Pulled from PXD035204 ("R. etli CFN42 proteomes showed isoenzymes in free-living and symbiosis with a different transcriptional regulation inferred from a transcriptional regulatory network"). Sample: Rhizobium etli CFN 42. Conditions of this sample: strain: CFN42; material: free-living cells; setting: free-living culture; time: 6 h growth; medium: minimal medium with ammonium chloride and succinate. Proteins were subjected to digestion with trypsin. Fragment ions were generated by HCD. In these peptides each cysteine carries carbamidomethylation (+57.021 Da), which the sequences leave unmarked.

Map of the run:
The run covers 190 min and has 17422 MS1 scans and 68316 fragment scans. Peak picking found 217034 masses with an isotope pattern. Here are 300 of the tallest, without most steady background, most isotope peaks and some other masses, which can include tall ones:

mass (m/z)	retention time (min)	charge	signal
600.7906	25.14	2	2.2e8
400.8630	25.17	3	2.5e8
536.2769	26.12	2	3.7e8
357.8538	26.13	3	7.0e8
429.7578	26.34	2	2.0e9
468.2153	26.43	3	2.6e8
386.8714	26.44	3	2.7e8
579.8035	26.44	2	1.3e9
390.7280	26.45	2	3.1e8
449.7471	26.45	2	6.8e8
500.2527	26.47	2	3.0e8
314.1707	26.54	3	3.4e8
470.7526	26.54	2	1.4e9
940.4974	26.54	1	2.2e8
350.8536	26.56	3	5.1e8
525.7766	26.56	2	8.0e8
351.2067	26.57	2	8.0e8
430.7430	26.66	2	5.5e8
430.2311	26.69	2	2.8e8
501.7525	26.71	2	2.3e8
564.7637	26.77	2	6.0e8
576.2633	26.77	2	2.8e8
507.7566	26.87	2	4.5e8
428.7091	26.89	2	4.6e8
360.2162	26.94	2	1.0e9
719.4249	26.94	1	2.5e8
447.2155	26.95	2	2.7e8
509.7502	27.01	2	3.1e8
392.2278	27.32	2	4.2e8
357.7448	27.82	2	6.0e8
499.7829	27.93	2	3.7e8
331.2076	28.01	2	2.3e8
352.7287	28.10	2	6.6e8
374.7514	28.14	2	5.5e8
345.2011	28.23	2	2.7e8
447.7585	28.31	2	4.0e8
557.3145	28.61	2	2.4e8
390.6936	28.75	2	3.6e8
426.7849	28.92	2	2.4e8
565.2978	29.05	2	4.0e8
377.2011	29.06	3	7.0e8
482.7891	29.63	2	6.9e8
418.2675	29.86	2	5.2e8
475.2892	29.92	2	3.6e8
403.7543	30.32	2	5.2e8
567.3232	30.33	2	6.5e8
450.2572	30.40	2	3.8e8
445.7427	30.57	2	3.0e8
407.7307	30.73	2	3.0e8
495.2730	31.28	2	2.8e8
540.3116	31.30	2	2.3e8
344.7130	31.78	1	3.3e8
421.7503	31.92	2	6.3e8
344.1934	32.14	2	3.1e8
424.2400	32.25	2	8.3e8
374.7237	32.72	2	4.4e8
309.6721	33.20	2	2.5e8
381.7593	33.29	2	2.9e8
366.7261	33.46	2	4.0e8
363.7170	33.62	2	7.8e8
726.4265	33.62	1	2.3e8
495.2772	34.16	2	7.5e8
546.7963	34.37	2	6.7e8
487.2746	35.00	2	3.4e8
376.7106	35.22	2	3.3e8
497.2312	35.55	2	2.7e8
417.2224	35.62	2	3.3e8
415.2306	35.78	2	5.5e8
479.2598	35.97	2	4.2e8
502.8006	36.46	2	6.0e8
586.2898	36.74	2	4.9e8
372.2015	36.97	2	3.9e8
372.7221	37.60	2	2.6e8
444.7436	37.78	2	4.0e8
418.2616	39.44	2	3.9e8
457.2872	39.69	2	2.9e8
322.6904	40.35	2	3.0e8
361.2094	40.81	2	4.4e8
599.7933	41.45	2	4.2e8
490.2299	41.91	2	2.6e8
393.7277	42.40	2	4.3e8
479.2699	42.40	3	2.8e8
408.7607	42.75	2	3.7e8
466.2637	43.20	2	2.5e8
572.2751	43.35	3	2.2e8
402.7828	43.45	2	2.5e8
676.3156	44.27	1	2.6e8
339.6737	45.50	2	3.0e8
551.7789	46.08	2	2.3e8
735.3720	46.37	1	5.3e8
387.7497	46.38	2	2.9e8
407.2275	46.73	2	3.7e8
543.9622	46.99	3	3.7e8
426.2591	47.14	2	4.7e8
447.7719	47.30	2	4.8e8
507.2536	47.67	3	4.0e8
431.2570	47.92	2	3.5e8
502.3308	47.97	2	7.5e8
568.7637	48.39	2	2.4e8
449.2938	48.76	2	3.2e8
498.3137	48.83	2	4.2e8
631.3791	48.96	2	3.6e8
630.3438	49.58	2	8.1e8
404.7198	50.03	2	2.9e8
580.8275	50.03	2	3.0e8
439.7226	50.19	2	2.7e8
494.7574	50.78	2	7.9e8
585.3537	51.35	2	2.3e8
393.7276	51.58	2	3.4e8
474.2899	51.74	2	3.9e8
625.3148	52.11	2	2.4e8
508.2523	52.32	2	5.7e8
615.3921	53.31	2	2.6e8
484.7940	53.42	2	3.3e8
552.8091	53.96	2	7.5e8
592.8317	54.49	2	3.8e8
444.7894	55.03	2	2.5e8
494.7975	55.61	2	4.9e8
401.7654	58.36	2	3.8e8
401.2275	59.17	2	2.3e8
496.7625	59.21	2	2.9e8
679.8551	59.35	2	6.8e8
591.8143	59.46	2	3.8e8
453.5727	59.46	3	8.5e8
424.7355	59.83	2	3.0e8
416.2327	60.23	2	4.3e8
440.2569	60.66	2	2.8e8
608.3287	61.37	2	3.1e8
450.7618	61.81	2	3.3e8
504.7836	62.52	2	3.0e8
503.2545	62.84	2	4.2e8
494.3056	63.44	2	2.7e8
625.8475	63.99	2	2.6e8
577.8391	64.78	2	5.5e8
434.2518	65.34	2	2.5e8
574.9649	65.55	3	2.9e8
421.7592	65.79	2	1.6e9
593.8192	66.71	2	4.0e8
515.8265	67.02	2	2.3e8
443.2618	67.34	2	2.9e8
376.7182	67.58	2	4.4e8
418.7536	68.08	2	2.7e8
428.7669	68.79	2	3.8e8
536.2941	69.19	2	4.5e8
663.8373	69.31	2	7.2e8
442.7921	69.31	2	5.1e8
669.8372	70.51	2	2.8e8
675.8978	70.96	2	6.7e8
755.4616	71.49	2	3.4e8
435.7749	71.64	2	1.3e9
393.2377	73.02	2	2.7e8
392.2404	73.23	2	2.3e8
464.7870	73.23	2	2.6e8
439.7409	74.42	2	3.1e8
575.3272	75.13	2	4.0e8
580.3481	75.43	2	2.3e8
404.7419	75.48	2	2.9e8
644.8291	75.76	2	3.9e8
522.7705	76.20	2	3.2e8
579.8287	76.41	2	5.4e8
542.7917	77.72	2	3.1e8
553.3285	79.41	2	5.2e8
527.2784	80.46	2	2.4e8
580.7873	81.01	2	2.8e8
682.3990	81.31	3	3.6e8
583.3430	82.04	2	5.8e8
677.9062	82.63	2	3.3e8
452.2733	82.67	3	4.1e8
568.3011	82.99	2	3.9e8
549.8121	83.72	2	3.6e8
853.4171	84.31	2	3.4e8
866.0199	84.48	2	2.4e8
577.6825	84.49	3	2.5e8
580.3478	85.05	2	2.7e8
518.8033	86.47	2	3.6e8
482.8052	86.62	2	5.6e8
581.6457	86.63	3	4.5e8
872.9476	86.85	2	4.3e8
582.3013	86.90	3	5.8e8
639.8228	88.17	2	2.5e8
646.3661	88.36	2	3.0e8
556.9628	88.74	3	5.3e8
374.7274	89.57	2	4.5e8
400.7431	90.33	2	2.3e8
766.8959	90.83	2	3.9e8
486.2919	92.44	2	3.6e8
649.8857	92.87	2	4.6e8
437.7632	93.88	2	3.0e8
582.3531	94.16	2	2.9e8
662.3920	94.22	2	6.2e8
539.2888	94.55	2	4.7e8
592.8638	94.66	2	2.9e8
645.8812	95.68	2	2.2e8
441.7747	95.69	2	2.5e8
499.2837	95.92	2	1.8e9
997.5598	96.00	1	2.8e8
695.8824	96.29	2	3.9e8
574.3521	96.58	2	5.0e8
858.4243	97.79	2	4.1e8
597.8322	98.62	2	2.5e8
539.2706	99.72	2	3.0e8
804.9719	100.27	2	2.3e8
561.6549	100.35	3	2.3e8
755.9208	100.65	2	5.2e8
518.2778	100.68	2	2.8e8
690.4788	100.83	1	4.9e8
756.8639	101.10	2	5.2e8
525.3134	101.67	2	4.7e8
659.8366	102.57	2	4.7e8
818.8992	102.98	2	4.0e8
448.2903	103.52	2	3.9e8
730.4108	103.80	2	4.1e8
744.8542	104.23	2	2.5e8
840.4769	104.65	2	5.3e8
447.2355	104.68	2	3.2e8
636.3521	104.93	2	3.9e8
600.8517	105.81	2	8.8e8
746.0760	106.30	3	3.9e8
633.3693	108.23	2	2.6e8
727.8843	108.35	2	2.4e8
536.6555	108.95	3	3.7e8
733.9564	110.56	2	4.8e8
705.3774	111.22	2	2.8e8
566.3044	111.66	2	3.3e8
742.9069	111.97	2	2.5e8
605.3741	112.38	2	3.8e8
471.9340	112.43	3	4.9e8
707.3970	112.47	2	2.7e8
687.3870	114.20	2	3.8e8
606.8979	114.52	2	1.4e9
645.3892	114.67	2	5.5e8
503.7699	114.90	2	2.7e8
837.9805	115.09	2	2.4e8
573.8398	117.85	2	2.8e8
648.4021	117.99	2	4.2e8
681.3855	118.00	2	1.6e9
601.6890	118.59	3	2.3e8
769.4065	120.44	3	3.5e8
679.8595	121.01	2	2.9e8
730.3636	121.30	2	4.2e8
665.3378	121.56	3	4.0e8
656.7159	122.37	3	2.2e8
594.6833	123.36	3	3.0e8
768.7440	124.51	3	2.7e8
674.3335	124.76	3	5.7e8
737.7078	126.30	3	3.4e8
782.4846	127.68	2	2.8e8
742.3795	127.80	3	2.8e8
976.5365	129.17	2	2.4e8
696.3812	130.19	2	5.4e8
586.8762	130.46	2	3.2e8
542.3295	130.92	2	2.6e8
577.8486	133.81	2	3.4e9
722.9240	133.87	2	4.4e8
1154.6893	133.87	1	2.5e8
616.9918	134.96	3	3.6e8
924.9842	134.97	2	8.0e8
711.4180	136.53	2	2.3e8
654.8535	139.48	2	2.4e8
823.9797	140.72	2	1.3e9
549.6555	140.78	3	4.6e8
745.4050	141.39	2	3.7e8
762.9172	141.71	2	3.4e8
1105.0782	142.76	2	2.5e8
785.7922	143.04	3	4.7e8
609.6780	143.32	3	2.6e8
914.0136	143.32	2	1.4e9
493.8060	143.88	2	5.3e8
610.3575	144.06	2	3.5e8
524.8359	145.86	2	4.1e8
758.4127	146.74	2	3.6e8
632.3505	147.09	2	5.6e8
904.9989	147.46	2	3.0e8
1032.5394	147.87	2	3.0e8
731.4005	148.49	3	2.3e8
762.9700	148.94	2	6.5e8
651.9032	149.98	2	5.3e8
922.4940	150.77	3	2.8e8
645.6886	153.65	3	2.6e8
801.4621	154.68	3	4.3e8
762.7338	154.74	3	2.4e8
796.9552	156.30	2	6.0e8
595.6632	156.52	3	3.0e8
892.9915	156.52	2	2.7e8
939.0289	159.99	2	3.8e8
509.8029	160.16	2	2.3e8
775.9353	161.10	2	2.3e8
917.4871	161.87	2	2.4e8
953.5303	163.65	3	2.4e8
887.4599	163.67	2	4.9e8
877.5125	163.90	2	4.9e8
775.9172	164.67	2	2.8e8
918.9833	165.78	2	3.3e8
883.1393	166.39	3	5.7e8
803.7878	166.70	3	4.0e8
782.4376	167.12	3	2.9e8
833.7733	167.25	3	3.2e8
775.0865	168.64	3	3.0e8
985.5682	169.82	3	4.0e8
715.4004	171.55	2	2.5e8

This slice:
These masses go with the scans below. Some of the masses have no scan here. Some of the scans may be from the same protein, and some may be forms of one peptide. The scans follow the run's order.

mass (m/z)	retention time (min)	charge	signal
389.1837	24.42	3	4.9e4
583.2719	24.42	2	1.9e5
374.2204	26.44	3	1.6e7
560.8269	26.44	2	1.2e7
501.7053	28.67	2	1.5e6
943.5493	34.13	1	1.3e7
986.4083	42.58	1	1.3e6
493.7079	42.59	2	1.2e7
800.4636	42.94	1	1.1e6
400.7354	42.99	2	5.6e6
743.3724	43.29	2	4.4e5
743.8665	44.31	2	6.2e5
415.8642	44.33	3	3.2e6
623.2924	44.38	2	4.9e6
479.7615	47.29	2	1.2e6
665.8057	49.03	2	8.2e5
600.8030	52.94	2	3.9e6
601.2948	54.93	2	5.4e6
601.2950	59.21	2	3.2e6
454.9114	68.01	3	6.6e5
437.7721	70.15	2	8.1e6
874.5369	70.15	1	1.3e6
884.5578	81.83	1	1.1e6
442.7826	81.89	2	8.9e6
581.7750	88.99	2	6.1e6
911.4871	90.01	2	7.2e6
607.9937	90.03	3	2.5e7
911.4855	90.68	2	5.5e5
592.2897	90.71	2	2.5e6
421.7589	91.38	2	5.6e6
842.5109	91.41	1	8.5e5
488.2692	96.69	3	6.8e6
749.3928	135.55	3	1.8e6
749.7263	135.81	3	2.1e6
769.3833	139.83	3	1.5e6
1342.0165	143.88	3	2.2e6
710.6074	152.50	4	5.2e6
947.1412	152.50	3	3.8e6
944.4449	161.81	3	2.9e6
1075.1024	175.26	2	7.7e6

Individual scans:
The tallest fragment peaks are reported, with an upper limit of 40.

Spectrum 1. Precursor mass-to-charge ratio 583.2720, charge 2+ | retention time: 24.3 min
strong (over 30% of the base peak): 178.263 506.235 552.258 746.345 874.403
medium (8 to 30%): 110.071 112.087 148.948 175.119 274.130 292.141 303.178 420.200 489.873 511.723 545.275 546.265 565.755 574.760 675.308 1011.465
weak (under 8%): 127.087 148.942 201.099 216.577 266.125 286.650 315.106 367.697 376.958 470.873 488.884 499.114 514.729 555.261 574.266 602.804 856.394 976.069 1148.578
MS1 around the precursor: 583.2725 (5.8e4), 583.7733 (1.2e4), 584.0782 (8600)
Suggested sequence: GPHQAQ[Deamidated]GGEQR
Estimated probability: 99%
Matched peaks:
m/z 110.071: imm(H)
m/z 112.087: imm(R-17)
m/z 127.087: a2
m/z 175.119: y1
m/z 266.125: HQ internal
m/z 274.130: b3-18
m/z 292.141: b3
m/z 303.178: y2
m/z 420.200: b4
m/z 506.235: y9^2+
m/z 546.265: y5
m/z 574.266: precursor-18^2+
m/z 574.760: precursor-17^2+
m/z 675.308: y6
m/z 746.345: y7
m/z 856.394: y8-18
m/z 874.403: y8
m/z 1011.465: y9

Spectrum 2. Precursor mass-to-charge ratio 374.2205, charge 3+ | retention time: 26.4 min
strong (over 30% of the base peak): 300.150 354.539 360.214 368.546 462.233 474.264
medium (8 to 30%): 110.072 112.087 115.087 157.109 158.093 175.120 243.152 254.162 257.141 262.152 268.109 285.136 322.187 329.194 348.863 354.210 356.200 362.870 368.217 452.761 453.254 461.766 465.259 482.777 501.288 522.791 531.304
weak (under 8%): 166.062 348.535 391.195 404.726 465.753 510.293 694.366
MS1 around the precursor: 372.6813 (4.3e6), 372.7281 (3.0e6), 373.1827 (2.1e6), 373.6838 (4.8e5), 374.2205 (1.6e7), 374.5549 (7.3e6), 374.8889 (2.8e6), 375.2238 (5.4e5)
Suggested sequence: RPRPERPGR
Estimated probability: 99%
Matched peaks:
m/z 112.087: imm(R-17)
m/z 157.109: y1-18
m/z 158.093: y1-17
m/z 175.120: y1
m/z 243.152: y4^2+
m/z 254.162: b2
m/z 322.187: y8^3+
m/z 329.194: y3
m/z 356.200: y6^2+
m/z 368.217: precursor-18^3+
m/z 368.546: precursor-17^3+
m/z 465.259: b8-17^2+
m/z 474.264: y8-17^2+
m/z 482.777: y8^2+
m/z 694.366: y6-17

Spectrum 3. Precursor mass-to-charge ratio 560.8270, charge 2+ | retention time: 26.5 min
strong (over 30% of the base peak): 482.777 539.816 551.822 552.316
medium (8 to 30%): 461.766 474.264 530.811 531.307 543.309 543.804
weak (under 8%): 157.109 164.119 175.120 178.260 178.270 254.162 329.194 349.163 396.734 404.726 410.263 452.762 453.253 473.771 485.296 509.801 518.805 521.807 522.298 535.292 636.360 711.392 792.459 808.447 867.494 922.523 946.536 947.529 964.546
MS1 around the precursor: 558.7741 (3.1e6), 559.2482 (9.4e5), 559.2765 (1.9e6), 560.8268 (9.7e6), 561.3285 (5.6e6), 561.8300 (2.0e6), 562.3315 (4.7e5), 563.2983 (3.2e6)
Same neutral mass as scan 2, at another charge and at about the same time. Shared peaks include scan 2's b2, y1, y3 and y8^2+.
Suggested sequence: RPRPERPGR
Estimated probability: 99%
Matched peaks:
m/z 157.109: y1-18
m/z 175.120: y1
m/z 254.162: b2
m/z 329.194: y3
m/z 396.734: b6^2+
m/z 410.263: b3
m/z 473.771: b8^2+
m/z 474.264: y8-17^2+
m/z 482.777: y8^2+
m/z 485.296: y4
m/z 551.822: precursor-18^2+
m/z 552.316: precursor-17^2+
m/z 636.360: b5
m/z 711.392: y6
m/z 792.459: b6
m/z 867.494: y7
m/z 946.536: b8
m/z 964.546: y8

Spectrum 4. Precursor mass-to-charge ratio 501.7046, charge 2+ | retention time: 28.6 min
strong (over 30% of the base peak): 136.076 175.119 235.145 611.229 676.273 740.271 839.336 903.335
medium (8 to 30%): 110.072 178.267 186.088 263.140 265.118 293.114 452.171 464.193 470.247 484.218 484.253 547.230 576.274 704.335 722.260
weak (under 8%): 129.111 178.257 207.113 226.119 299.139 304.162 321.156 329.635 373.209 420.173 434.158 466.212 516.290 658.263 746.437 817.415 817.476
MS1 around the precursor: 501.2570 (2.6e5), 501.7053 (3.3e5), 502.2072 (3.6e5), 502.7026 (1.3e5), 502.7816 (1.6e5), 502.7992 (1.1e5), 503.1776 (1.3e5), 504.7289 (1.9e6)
Suggested sequence: VYEM[Oxidation]CER
Estimated probability: 99%
Matched peaks:
m/z 136.076: imm(Y)
m/z 175.119: y1
m/z 235.145: a2
m/z 263.140: b2
m/z 265.118: YE-28 internal
m/z 293.114: YE internal
m/z 304.162: y2
m/z 420.173: y6-64^2+
m/z 452.171: y6^2+
m/z 464.193: y3
m/z 547.230: y4-64
m/z 611.229: y4
m/z 676.273: y5-64
m/z 722.260: y5-18
m/z 740.271: y5
m/z 839.336: y6-64
m/z 903.335: y6

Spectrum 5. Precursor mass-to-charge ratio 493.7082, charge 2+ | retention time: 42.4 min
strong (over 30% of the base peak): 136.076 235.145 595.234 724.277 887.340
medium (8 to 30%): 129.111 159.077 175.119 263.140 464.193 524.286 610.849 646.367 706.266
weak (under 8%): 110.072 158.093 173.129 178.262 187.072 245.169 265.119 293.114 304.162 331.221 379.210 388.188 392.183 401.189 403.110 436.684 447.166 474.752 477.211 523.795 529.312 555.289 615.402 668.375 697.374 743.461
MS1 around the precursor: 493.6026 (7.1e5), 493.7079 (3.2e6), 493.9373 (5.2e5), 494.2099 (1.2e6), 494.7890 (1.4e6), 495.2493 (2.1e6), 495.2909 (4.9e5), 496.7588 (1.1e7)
Against scan 4, the neutral mass is about 15.99 Da lighter. Recurring here: scan 4's b2, y1, y2 and y3. Shifted by that mass: scan 4's y4 to 595.234, y5 to 724.277, y6 to 887.340.
Suggested sequence: VYEMCER
Estimated probability: 99%
Matched peaks:
m/z 136.076: imm(Y)
m/z 158.093: y1-17
m/z 175.119: y1
m/z 235.145: a2
m/z 263.140: b2
m/z 265.119: YE-28 internal
m/z 293.114: YE internal
m/z 304.162: y2
m/z 392.183: b3
m/z 447.166: y3-17
m/z 464.193: y3
m/z 595.234: y4
m/z 706.266: y5-18
m/z 724.277: y5
m/z 887.340: y6

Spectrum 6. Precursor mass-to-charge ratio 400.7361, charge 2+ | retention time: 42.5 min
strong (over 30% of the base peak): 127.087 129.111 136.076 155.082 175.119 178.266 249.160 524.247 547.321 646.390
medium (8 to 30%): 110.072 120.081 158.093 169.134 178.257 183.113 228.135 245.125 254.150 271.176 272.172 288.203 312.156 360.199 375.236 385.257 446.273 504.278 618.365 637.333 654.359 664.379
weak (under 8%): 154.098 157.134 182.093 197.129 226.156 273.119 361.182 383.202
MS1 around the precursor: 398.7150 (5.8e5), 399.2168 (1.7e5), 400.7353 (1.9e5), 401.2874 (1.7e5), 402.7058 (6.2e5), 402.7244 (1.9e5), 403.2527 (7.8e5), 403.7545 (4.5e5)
Suggested sequence: GPVTAISR
Estimated probability: 99%
Matched peaks:
m/z 127.087: a2
m/z 155.082: b2
m/z 158.093: y1-17
m/z 169.134: PV-28 internal
m/z 175.119: y1
m/z 197.129: PV internal
m/z 226.156: a3
m/z 245.125: y2-17
m/z 254.150: b3
m/z 375.236: y3
m/z 446.273: y4
m/z 547.321: y5
m/z 646.390: y6

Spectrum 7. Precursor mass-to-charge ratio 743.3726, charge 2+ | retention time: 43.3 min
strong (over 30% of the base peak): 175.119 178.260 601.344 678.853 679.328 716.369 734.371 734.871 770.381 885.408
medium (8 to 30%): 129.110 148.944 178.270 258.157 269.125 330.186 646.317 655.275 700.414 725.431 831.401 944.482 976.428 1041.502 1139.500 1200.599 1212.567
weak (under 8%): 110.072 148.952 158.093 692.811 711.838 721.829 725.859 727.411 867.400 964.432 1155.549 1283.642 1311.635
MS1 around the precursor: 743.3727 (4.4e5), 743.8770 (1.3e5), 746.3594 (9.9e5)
Suggested sequence: ERQQLDDGVNGVR
Estimated probability: 99%
Matched peaks:
m/z 158.093: y1-17
m/z 175.119: y1
m/z 258.157: a2
m/z 269.125: b2-17
m/z 601.344: y6
m/z 678.853: y12^2+
m/z 716.369: y7
m/z 734.371: precursor-18^2+
m/z 734.871: precursor-17^2+
m/z 770.381: b6
m/z 831.401: y8
m/z 867.400: b7-18
m/z 885.408: b7
m/z 944.482: y9
m/z 1041.502: b9
m/z 1155.549: b10
m/z 1200.599: y11
m/z 1212.567: b11
m/z 1283.642: a12
m/z 1311.635: b12

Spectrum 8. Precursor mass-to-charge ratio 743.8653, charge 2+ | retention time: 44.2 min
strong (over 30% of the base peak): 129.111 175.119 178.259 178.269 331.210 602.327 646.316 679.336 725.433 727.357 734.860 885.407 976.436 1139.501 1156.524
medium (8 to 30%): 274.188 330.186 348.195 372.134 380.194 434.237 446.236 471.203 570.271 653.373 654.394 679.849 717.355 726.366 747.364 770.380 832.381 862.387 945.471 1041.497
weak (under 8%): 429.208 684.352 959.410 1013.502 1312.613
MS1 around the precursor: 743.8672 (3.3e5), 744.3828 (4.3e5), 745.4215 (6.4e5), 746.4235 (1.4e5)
Relative to scan 7, this peptide measures about 0.99 Da heavier. Recurring here: that scan's b6, b7, b9 and y1. Shifted by that mass: that scan's b10 to 1156.524, b12 to 1312.613, y6 to 602.327, y7 to 717.355, y8 to 832.381.
Suggested sequence: ERQQLDDGVN[Deamidated]GVR
Estimated probability: 99%
Matched peaks:
m/z 175.119: y1
m/z 274.188: y2
m/z 331.210: y3
m/z 429.208: y4-17
m/z 446.236: y4
m/z 602.327: y6
m/z 717.355: y7
m/z 734.860: precursor-18^2+
m/z 770.380: b6
m/z 832.381: y8
m/z 885.407: b7
m/z 945.471: y9
m/z 1013.502: a9
m/z 1041.497: b9
m/z 1139.501: b10-17
m/z 1156.524: b10
m/z 1312.613: b12

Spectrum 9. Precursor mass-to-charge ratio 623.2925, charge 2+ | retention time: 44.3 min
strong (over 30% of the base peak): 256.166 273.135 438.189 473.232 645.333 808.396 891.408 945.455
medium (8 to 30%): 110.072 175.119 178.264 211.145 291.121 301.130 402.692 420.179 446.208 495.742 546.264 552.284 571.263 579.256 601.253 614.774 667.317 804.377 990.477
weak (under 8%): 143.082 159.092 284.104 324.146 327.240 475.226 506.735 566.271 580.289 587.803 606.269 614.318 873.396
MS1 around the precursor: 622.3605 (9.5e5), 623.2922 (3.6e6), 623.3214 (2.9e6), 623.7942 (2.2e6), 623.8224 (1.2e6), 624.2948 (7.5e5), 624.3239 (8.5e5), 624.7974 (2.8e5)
Suggested sequence: NWHYVAQGDR
Estimated probability: 99%
Matched peaks:
m/z 110.072: imm(H)
m/z 159.092: imm(W)
m/z 175.119: y1
m/z 273.135: a2
m/z 284.104: b2-17
m/z 301.130: b2
m/z 324.146: WH internal
m/z 420.179: b3-18
m/z 438.189: b3
m/z 473.232: y8^2+
m/z 475.226: y4
m/z 546.264: y5
m/z 566.271: y9^2+
m/z 601.253: b4
m/z 614.774: precursor-17^2+
m/z 645.333: y6
m/z 808.396: y7
m/z 945.455: y8
Another precursor seems to contribute: AALVSHSNFGSR [z=2] - b2 143.082, b3 256.166, y5 580.289, y6 667.317, y7 804.377, y8 891.408, y9 990.477

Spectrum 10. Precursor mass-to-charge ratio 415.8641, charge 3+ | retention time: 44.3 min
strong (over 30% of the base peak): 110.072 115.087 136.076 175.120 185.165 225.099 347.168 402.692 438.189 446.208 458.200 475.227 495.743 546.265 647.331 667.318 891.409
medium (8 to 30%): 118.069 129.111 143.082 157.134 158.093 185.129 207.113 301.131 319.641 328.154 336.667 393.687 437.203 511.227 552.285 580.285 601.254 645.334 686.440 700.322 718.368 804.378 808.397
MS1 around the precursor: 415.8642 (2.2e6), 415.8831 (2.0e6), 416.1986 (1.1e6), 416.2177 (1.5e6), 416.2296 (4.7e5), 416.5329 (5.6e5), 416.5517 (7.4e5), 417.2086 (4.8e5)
The same neutral mass as scan 9, in a different charge state and at about the same time. The peaks in common include scan 9's b2, b3, b4, y1, y4, y5, y6 and y7.
Suggested sequence: NWHYVAQGDR
Estimated probability: 99%
Matched peaks:
m/z 110.072: imm(H)
m/z 136.076: imm(Y)
m/z 158.093: y1-17
m/z 175.120: y1
m/z 301.131: b2
m/z 347.168: y3
m/z 438.189: b3
m/z 458.200: y4-17
m/z 475.227: y4
m/z 546.265: y5
m/z 601.254: b4
m/z 645.334: y6
m/z 700.322: b5
m/z 808.397: y7
Another precursor seems to contribute: AALVSHSNFGSR [z=3] - b2 143.082, y5 580.285, y6 667.318, y7 804.378, y8 891.409

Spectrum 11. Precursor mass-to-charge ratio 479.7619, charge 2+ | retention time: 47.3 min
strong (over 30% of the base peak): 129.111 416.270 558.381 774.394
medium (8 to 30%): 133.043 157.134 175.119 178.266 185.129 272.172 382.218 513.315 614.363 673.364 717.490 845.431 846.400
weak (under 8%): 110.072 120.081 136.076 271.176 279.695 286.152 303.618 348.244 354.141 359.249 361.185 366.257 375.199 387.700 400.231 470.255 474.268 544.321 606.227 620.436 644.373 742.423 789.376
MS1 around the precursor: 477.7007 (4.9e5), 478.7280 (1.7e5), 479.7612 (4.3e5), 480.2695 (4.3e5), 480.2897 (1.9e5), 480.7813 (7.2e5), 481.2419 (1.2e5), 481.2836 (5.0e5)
Suggested sequence: IACTLQPR
Estimated probability: 99%
Matched peaks:
m/z 133.043: imm(C(cam))
m/z 157.134: a2
m/z 175.119: y1
m/z 185.129: b2
m/z 272.172: y2
m/z 382.218: y3-18
m/z 387.700: y6^2+
m/z 400.231: y3
m/z 513.315: y4
m/z 614.363: y5
m/z 774.394: y6
m/z 845.431: y7

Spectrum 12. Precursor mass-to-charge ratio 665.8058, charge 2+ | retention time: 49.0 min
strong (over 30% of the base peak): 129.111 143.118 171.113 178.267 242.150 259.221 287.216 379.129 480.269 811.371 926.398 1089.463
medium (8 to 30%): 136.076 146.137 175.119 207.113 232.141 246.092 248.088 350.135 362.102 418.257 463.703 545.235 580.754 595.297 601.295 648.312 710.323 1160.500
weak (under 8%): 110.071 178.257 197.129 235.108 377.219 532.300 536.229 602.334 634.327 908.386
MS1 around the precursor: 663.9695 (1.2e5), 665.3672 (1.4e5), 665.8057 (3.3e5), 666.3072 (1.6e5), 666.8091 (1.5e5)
Suggested sequence: GLAYDTDDPAHR
Estimated probability: 99%
Matched peaks:
m/z 110.071: imm(H)
m/z 136.076: imm(Y)
m/z 143.118: a2
m/z 171.113: b2
m/z 175.119: y1
m/z 207.113: AY-28 internal
m/z 235.108: AY internal
m/z 242.150: b3
m/z 350.135: AYD internal
m/z 463.703: y8^2+
m/z 480.269: y4
m/z 536.229: y9-18^2+
m/z 545.235: y9^2+
m/z 580.754: y10^2+
m/z 595.297: y5
m/z 710.323: y6
m/z 811.371: y7
m/z 908.386: y8-18
m/z 926.398: y8
m/z 1089.463: y9
m/z 1160.500: y10

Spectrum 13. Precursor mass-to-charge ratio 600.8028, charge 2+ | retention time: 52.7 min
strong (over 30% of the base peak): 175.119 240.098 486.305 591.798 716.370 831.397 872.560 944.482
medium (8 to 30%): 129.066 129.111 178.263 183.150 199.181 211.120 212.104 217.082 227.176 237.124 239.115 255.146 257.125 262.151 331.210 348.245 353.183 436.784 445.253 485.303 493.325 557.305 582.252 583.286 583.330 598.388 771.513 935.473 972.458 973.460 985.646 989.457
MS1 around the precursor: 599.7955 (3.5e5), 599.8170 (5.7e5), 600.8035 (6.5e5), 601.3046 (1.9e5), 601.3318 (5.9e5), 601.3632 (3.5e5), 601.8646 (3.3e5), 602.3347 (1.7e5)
Against scan 7, the neutral mass is about 285.14 Da lighter. Shared peaks include that scan's y1, y7, y8 and y9.
Suggested sequence: QQLDDGVNGVR
Estimated probability: 99%
Matched peaks:
m/z 175.119: y1
m/z 239.115: b2-18
m/z 240.098: b2-17
m/z 257.125: b2
m/z 331.210: y3
m/z 353.183: b3-17
m/z 445.253: y4
m/z 582.252: b5-18
m/z 591.798: precursor-18^2+
m/z 716.370: y7
m/z 831.397: y8
m/z 944.482: y9

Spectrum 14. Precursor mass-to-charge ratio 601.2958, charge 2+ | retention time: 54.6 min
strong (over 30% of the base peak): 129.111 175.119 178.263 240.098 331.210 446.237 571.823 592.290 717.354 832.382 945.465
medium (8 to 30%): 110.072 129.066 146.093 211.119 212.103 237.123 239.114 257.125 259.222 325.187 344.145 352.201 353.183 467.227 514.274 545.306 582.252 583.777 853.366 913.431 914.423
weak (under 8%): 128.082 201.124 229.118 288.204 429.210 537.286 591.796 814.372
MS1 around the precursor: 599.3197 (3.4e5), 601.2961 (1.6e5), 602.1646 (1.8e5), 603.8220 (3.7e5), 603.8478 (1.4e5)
Against scan 13, this peptide measures about 0.99 Da heavier. Shared peaks include scan 13's b2, y1 and y3. Moved by the same mass: scan 13's y4 to 446.237, y7 to 717.354, y8 to 832.382, y9 to 945.465.
Suggested sequence: QQLDDGVN[Deamidated]GVR
Estimated probability: 99%
Matched peaks:
m/z 175.119: y1
m/z 201.124: LD-28 internal
m/z 229.118: LD internal
m/z 239.114: b2-18
m/z 240.098: b2-17
m/z 257.125: b2
m/z 331.210: y3
m/z 344.145: LDD internal
m/z 352.201: b3-18
m/z 353.183: b3-17
m/z 429.210: y4-17
m/z 446.237: y4
m/z 467.227: b4-18
m/z 545.306: y5
m/z 582.252: b5-18
m/z 592.290: precursor-18^2+
m/z 717.354: y7
m/z 814.372: y8-18
m/z 832.382: y8
m/z 853.366: b8-18
m/z 945.465: y9

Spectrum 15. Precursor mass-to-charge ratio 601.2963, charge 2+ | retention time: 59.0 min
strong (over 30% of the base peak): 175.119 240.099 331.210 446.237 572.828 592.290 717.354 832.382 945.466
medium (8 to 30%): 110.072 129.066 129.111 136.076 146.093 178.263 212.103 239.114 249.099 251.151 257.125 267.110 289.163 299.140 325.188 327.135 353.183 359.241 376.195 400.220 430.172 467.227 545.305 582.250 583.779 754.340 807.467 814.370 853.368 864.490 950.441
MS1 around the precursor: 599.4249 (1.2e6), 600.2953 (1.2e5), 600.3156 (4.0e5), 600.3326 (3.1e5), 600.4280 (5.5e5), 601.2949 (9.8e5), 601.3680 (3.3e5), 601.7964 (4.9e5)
Same precursor as scan 14, but 4 min later. Shared peaks include scan 14's b2, y1, y3, y4, y5, y7, y8 and y9.
Suggested sequence: QQLDDGVN[Deamidated]GVR
Estimated probability: 99%
Matched peaks:
m/z 175.119: y1
m/z 239.114: b2-18
m/z 240.099: b2-17
m/z 257.125: b2
m/z 331.210: y3
m/z 353.183: b3-17
m/z 446.237: y4
m/z 467.227: b4-18
m/z 545.305: y5
m/z 582.250: b5-18
m/z 592.290: precursor-18^2+
m/z 717.354: y7
m/z 814.370: y8-18
m/z 832.382: y8
m/z 853.368: b8-18
m/z 945.466: y9

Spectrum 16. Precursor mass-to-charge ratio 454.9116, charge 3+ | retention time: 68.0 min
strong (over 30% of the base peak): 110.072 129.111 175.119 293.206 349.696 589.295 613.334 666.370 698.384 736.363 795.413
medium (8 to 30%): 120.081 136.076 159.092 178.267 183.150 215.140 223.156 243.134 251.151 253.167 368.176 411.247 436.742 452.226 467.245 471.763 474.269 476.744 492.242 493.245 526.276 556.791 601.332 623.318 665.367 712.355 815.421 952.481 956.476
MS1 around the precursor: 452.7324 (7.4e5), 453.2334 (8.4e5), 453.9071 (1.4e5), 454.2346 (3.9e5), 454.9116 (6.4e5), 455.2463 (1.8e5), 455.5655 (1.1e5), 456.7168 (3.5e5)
Suggested sequence: HLRPFWDVHR
Estimated probability: 99%
Matched peaks:
m/z 110.072: imm(H)
m/z 120.081: imm(F)
m/z 159.092: imm(W)
m/z 175.119: y1
m/z 223.156: a2
m/z 251.151: b2
m/z 411.247: y3
m/z 476.744: b7^2+
m/z 526.276: y4
m/z 556.791: y8^2+
m/z 613.334: y9^2+
m/z 712.355: y5
m/z 952.481: b7
m/z 956.476: y7

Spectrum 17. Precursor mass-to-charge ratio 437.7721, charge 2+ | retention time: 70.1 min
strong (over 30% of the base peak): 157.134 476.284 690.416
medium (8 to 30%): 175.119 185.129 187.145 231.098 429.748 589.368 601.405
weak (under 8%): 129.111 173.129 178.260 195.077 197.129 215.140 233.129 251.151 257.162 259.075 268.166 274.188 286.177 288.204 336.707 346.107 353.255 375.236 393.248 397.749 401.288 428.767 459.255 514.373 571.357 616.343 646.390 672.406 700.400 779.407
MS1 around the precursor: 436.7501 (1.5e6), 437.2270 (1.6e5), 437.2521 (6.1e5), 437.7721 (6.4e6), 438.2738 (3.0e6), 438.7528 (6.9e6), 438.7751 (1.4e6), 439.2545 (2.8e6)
Suggested sequence: AITLTTVR
Estimated probability: 99%
Matched peaks:
m/z 157.134: a2
m/z 175.119: y1
m/z 185.129: b2
m/z 187.145: IT-28 internal
m/z 197.129: IT-18 internal
m/z 215.140: IT internal
m/z 257.162: y2-17
m/z 268.166: b3-18
m/z 274.188: y2
m/z 286.177: b3
m/z 336.707: y6-18^2+
m/z 375.236: y3
m/z 393.248: y7-18^2+
m/z 428.767: precursor-18^2+
m/z 459.255: y4-17
m/z 476.284: y4
m/z 571.357: y5-18
m/z 589.368: y5
m/z 672.406: y6-18
m/z 690.416: y6

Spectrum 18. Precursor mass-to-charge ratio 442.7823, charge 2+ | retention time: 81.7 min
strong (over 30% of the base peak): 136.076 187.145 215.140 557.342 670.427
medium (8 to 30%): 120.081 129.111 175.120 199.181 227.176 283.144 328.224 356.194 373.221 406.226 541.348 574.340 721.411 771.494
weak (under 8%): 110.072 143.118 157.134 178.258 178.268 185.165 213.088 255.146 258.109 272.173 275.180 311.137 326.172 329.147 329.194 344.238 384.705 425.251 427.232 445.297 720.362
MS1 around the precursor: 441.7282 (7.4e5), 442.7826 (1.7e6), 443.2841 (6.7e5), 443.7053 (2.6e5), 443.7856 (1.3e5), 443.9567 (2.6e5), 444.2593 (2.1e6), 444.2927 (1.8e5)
Suggested sequence: TLILAPTR
Estimated probability: 95%
Matched peaks:
m/z 175.120: y1
m/z 187.145: a2
m/z 199.181: LI-28 internal
m/z 215.140: b2
m/z 227.176: LI internal
m/z 328.224: b3
m/z 356.194: y3-17
m/z 373.221: y3
m/z 427.232: y4-17
m/z 557.342: y5
m/z 670.427: y6

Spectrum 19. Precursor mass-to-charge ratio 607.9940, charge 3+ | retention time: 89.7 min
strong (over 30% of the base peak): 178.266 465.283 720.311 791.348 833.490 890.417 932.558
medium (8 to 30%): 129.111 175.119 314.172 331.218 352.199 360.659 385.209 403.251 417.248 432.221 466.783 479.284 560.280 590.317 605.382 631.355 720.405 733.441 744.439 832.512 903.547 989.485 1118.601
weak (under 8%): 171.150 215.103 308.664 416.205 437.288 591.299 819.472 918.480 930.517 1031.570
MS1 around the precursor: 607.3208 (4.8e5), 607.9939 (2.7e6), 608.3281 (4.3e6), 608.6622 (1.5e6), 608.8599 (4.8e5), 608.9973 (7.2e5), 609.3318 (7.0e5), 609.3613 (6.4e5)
Suggested sequence: ITHIPTGIVVACQQER
Estimated probability: 99%
Matched peaks:
m/z 175.119: y1
m/z 352.199: b3
m/z 360.659: y5^2+
m/z 417.248: b8^2+
m/z 432.221: y3
m/z 437.288: a4
m/z 465.283: b4
m/z 466.783: b9^2+
m/z 560.280: y4
m/z 720.311: y5
m/z 720.405: b7
m/z 791.348: y6
m/z 833.490: b8
m/z 890.417: y7
m/z 932.558: b9
m/z 989.485: y8

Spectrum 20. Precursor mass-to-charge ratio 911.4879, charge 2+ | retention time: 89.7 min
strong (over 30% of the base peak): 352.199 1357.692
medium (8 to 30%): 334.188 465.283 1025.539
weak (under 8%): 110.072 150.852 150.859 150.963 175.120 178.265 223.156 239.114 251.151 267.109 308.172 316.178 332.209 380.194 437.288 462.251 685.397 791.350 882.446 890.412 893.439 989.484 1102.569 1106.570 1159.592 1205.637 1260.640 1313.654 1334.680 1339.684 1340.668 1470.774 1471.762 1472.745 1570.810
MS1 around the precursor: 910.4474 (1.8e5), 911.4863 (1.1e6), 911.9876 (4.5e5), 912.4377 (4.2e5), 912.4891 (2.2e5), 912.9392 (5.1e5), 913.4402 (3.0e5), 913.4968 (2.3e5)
Same neutral mass as scan 19, in a different charge state and at about the same time. Recurring here: that scan's b3, b4, y1, y6, y7 and y8.
Suggested sequence: ITHIPTGIVVACQQER
Estimated probability: 99%
Matched peaks:
m/z 110.072: imm(H)
m/z 175.120: y1
m/z 223.156: HI-28 internal
m/z 239.114: TH internal
m/z 251.151: HI internal
m/z 334.188: b3-18
m/z 352.199: b3
m/z 437.288: a4
m/z 465.283: b4
m/z 791.350: y6
m/z 890.412: y7
m/z 989.484: y8
m/z 1102.569: y9
m/z 1159.592: y10
m/z 1260.640: y11
m/z 1339.684: y12-18
m/z 1340.668: y12-17
m/z 1357.692: y12
m/z 1470.774: y13

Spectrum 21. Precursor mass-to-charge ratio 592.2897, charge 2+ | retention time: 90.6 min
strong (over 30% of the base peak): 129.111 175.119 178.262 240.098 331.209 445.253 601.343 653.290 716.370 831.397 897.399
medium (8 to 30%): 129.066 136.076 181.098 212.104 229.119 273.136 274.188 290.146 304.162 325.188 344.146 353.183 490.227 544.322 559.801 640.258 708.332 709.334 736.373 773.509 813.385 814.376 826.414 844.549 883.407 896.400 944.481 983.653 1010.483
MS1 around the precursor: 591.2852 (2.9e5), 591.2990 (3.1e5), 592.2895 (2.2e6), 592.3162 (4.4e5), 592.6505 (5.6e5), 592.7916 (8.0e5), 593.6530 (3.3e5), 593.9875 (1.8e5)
Relative to scan 13, the neutral mass is about 17.03 Da lighter. Shared peaks include that scan's y1, y3, y4, y7, y8 and y9. Moved by the same mass: scan 13's b2 to 240.098.
Suggested sequence: [Gln->pyro-Glu]-QQLDDGVNGVR
Estimated probability: 99%
Matched peaks:
m/z 175.119: y1
m/z 212.104: a2
m/z 229.119: LD internal
m/z 240.098: b2
m/z 274.188: y2
m/z 325.188: a3
m/z 331.209: y3
m/z 344.146: LDD internal
m/z 353.183: b3
m/z 445.253: y4
m/z 544.322: y5
m/z 601.343: y6
m/z 640.258: b6
m/z 716.370: y7
m/z 813.385: y8-18
m/z 814.376: y8-17
m/z 831.397: y8
m/z 944.481: y9

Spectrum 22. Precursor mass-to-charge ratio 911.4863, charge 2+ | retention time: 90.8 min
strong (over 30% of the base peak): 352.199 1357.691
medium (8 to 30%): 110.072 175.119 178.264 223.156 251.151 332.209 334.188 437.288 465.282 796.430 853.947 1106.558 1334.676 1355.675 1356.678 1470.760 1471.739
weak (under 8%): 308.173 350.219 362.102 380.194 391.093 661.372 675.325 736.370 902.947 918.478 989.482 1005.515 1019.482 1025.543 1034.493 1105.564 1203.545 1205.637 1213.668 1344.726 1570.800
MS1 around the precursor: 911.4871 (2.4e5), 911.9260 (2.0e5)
The same neutral mass as scan 19, in a different charge state. Recurring here: scan 19's b3, b4, y1 and y8.
Suggested sequence: ITHIPTGIVVACQQER
Estimated probability: 90%
Matched peaks:
m/z 110.072: imm(H)
m/z 175.119: y1
m/z 223.156: HI-28 internal
m/z 251.151: HI internal
m/z 334.188: b3-18
m/z 352.199: b3
m/z 437.288: a4
m/z 465.282: b4
m/z 989.482: y8
m/z 1357.691: y12
m/z 1470.760: y13

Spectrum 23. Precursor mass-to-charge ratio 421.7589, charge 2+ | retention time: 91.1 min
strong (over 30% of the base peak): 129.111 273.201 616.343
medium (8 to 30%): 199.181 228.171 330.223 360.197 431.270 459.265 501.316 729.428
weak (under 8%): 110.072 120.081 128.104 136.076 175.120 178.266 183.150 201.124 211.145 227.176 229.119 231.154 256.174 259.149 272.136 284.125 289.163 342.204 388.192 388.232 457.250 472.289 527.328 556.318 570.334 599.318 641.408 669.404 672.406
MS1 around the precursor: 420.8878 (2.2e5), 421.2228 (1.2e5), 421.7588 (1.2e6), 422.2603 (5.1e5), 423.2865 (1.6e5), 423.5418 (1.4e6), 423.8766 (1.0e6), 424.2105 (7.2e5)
Suggested sequence: LLDLVNR
Estimated probability: 99%
Matched peaks:
m/z 175.120: y1
m/z 199.181: a2
m/z 227.176: b2
m/z 272.136: y2-17
m/z 289.163: y2
m/z 342.204: b3
m/z 388.232: y3
m/z 501.316: y4
m/z 599.318: y5-17
m/z 616.343: y5
m/z 729.428: y6

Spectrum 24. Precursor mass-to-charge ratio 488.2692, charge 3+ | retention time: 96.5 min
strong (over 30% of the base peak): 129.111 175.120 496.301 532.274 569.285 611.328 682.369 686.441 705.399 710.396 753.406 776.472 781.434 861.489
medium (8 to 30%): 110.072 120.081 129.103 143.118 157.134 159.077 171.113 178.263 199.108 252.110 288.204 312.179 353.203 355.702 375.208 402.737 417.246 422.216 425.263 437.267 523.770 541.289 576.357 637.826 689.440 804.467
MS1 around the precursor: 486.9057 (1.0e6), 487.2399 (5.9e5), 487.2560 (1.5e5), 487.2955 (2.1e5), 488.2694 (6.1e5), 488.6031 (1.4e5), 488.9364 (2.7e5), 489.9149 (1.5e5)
Suggested sequence: HNIGFLAVDAIHR
Estimated probability: 99%
Matched peaks:
m/z 110.072: imm(H)
m/z 120.081: imm(F)
m/z 143.118: IG-28 internal
m/z 171.113: IG internal
m/z 175.120: y1
m/z 252.110: b2
m/z 312.179: y2
m/z 355.702: y6^2+
m/z 422.216: b4
m/z 425.263: y3
m/z 496.301: y4
m/z 541.289: y10-17^2+
m/z 569.285: b5
m/z 611.328: y5
m/z 682.369: b6
m/z 710.396: y6
m/z 753.406: b7
m/z 781.434: y7

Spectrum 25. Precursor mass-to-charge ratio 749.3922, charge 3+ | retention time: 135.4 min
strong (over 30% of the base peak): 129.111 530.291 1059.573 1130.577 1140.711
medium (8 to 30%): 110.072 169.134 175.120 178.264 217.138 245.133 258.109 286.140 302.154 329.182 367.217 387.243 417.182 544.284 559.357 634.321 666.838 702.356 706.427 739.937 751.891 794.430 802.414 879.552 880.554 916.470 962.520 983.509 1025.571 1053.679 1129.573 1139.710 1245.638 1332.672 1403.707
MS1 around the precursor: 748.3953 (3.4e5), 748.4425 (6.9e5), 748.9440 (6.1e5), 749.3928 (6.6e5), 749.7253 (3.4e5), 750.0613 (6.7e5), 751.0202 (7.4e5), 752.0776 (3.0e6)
Suggested sequence: LMGIDITVASGEPPAHISAGGPR
Estimated probability: 99%
Matched peaks:
m/z 110.072: imm(H)
m/z 175.120: y1
m/z 217.138: a2
m/z 245.133: b2
m/z 286.140: GID internal
m/z 302.154: b3
m/z 329.182: ISAG internal
m/z 417.182: MGID internal
m/z 530.291: y11^2+
m/z 544.284: y6
m/z 666.838: y14^2+
m/z 702.356: y15^2+
m/z 751.891: y16^2+
m/z 794.430: y8
m/z 802.414: y17^2+
m/z 916.470: y19^2+
m/z 962.520: y10
m/z 1059.573: y11
m/z 1245.638: y13
m/z 1332.672: y14
m/z 1403.707: y15

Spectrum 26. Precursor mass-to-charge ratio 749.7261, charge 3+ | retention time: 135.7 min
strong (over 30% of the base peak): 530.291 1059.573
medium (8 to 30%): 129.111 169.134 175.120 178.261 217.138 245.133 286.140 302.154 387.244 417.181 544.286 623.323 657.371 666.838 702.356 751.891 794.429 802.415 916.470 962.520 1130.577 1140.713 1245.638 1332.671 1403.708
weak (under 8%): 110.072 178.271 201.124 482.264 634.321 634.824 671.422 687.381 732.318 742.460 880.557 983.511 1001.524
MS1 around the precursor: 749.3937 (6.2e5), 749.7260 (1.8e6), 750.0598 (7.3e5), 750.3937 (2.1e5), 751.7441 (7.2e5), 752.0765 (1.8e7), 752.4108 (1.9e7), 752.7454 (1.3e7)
Suggested sequence: LMGIDITVASGEPPAHISAGGPR at M+1
Estimated probability: 99%
Matched peaks:
m/z 110.072: imm(H)
m/z 175.120: y1
m/z 201.124: TV internal
m/z 217.138: a2
m/z 245.133: b2
m/z 286.140: GID internal
m/z 302.154: b3
m/z 417.181: MGID internal
m/z 530.291: y11^2+
m/z 544.286: y6
m/z 623.323: y13^2+
m/z 657.371: y7
m/z 666.838: y14^2+
m/z 702.356: y15^2+
m/z 751.891: y16^2+
m/z 794.429: y8
m/z 802.415: y17^2+
m/z 916.470: y19^2+
m/z 962.520: y10
m/z 1059.573: y11
m/z 1245.638: y13
m/z 1332.671: y14
m/z 1403.708: y15

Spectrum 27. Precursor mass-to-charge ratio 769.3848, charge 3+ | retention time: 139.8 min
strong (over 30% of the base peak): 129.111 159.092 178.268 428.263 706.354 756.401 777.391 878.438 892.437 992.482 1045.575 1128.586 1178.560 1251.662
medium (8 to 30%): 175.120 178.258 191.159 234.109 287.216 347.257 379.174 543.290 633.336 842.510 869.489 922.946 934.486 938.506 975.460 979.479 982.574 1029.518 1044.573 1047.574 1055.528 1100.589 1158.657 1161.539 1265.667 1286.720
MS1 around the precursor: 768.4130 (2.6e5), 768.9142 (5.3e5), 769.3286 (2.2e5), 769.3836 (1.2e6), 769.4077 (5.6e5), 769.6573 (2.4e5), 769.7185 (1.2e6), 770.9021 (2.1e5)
Suggested sequence: LRDGNTVLCVWNTAYDPVGR
Estimated probability: 99%
Matched peaks:
m/z 159.092: imm(W)
m/z 175.120: y1
m/z 428.263: y4
m/z 543.290: y5
m/z 706.354: y6
m/z 756.401: b7
m/z 777.391: y7
m/z 869.489: b8
m/z 878.438: y8
m/z 975.460: y9-17
m/z 992.482: y9
m/z 1029.518: b9
m/z 1100.589: a10
m/z 1128.586: b10
m/z 1161.539: y10-17
m/z 1178.560: y10

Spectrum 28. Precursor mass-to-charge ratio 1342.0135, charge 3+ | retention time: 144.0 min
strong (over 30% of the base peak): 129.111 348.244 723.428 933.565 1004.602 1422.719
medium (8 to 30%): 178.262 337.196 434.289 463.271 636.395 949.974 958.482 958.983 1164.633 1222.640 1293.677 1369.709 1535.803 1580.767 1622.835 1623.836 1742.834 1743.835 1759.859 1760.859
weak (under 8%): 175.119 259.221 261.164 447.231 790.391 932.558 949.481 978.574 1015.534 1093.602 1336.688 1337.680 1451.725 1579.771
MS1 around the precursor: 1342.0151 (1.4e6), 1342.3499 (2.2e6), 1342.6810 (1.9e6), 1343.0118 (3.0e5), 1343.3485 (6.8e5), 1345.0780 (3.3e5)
Suggested sequence: unidentified

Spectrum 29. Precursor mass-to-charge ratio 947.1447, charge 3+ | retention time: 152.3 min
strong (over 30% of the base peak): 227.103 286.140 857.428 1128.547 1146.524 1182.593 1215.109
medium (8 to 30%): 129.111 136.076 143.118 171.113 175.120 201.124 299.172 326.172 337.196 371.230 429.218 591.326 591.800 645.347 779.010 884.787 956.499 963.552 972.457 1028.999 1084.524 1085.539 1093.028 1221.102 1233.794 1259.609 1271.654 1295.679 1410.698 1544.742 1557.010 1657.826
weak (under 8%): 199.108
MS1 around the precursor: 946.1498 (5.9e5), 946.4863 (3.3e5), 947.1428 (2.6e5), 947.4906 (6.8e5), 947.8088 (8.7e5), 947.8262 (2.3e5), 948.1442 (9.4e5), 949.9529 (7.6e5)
Suggested sequence: GIDIPAVSHVYNYDLPEVPDAYVHR
Estimated probability: 99%
Matched peaks:
m/z 136.076: imm(Y)
m/z 143.118: a2
m/z 171.113: b2
m/z 175.120: y1
m/z 199.108: PE-28 internal
m/z 227.103: PE internal
m/z 286.140: b3
m/z 326.172: DIP internal
m/z 429.218: y7^2+
m/z 591.326: PAVSHV internal
m/z 591.800: y10^2+
m/z 645.347: y5
m/z 857.428: y7
m/z 956.499: y8
m/z 1085.539: y9
m/z 1128.547: y19-17^2+
m/z 1182.593: y10
m/z 1221.102: y21^2+
m/z 1295.679: y11
m/z 1410.698: y12
m/z 1544.742: b14
m/z 1657.826: b15

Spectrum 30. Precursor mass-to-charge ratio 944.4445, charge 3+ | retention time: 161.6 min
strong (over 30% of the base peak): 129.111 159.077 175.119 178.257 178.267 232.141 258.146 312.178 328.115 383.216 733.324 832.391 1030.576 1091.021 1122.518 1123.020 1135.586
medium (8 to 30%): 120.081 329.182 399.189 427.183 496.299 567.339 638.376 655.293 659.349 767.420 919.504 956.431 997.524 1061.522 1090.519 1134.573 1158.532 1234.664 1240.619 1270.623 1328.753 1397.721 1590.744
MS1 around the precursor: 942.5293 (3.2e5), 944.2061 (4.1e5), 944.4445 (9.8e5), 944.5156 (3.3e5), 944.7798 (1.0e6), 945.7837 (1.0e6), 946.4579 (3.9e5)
Suggested sequence: TGVASTAPDDVLDGDLNEFM[Oxidation]EAALAHR
Estimated probability: 90%
Matched peaks:
m/z 120.081: imm(F)
m/z 159.077: b2
m/z 175.119: y1
m/z 258.146: b3
m/z 312.178: y2
m/z 328.115: PDD internal
m/z 329.182: b4
m/z 383.216: y3
m/z 427.183: PDDV internal
m/z 496.299: y4
m/z 567.339: y5
m/z 638.376: y6
m/z 655.293: PDDVLD internal
m/z 767.420: y7
m/z 997.524: y9-64
m/z 1061.522: y9
m/z 1090.519: y20-64^2+
m/z 1091.021: y20-64^2+ M+1
m/z 1122.518: y20^2+
m/z 1123.020: y20^2+ M+1
m/z 1240.619: y11-64

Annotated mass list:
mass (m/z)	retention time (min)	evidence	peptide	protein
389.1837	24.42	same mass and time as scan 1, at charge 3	GPHQAQ[Deamidated]GGEQR	rhlE2
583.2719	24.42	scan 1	GPHQAQ[Deamidated]GGEQR	rhlE2
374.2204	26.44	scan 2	RPRPERPGR	rhlE2
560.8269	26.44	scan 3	RPRPERPGR	rhlE2
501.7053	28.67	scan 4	VYEM[Oxidation]CER	actR
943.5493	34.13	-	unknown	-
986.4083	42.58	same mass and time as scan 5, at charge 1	VYEMCER	actR
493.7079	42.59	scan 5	VYEMCER	actR
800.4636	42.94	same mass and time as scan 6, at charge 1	GPVTAISR	Hypothetical conserved protein (Q2KCJ9)
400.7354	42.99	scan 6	GPVTAISR	Hypothetical conserved protein (Q2KCJ9)
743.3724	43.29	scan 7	ERQQLDDGVNGVR	prfB
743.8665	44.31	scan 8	ERQQLDDGVN[Deamidated]GVR	prfB
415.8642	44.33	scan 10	NWHYVAQGDR	virB9a
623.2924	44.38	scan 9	NWHYVAQGDR	virB9a
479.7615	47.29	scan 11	IACTLQPR	Hypothetical conserved protein (Q2KCJ9)
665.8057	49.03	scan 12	GLAYDTDDPAHR	Hypothetical conserved protein (Q2KCJ9)
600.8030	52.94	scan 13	QQLDDGVNGVR	prfB
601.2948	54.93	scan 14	QQLDDGVN[Deamidated]GVR	prfB
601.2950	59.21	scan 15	QQLDDGVN[Deamidated]GVR	prfB
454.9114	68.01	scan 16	HLRPFWDVHR	Hypothetical conserved protein (Q2KCJ9)
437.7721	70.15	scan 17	AITLTTVR	rhlE2
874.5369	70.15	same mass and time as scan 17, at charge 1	AITLTTVR	rhlE2
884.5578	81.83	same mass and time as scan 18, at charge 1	TLILAPTR	rhlE2
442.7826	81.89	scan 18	TLILAPTR	rhlE2
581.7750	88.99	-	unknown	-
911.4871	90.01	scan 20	ITHIPTGIVVACQQER	prfB
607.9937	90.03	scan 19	ITHIPTGIVVACQQER	prfB
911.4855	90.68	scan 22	ITHIPTGIVVACQQER	prfB
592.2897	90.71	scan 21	[Gln->pyro-Glu]-QQLDDGVNGVR	prfB
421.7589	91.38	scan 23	LLDLVNR	rhlE2
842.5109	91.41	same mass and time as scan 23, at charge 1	LLDLVNR	rhlE2
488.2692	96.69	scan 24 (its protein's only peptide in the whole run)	HNIGFLAVDAIHR	pth (rests on one peptide)
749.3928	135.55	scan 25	LMGIDITVASGEPPAHISAGGPR	rhlE2
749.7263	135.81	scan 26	LMGIDITVASGEPPAHISAGGPR at M+1	rhlE2
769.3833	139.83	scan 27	LRDGNTVLCVWNTAYDPVGR	virB9a
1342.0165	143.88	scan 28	unknown	-
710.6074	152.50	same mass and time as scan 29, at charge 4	GIDIPAVSHVYNYDLPEVPDAYVHR	rhlE2
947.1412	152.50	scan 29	GIDIPAVSHVYNYDLPEVPDAYVHR	rhlE2
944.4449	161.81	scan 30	TGVASTAPDDVLDGDLNEFM[Oxidation]EAALAHR	prfB
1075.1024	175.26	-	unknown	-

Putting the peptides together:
- Scans 1, 2, 3, 17, 18, 23, 25, 26 and 29: 7 peptides of ATP-dependent RNA helicase protein (rhlE2, Q2K5G8). These scans cover residues 99-106, 157-163, 165-172, 330-354, 385-407, 444-452 and 526-536 of its 560 residues.
- Scans 6, 11, 12 and 16: 4 peptides of Hypothetical conserved protein (RHE_CH00621, Q2KCJ9). These scans cover residues 69-80, 244-251, 328-337 and 374-381 of its 494 residues.
- Scans 7, 8, 13, 14, 15, 19, 20, 21, 22 and 30: 4 peptides of Peptide chain release factor 2 (prfB, Q2K9N9). These scans cover residues 3-15, 207-222 and 283-309 of its 322 residues.
- Scans 9, 10 and 27: 2 peptides of Transport secretion system IV, VirB9 protein (virB9a, Q2K2D9). These scans cover residues 186-195 and 254-273 of its 293 residues.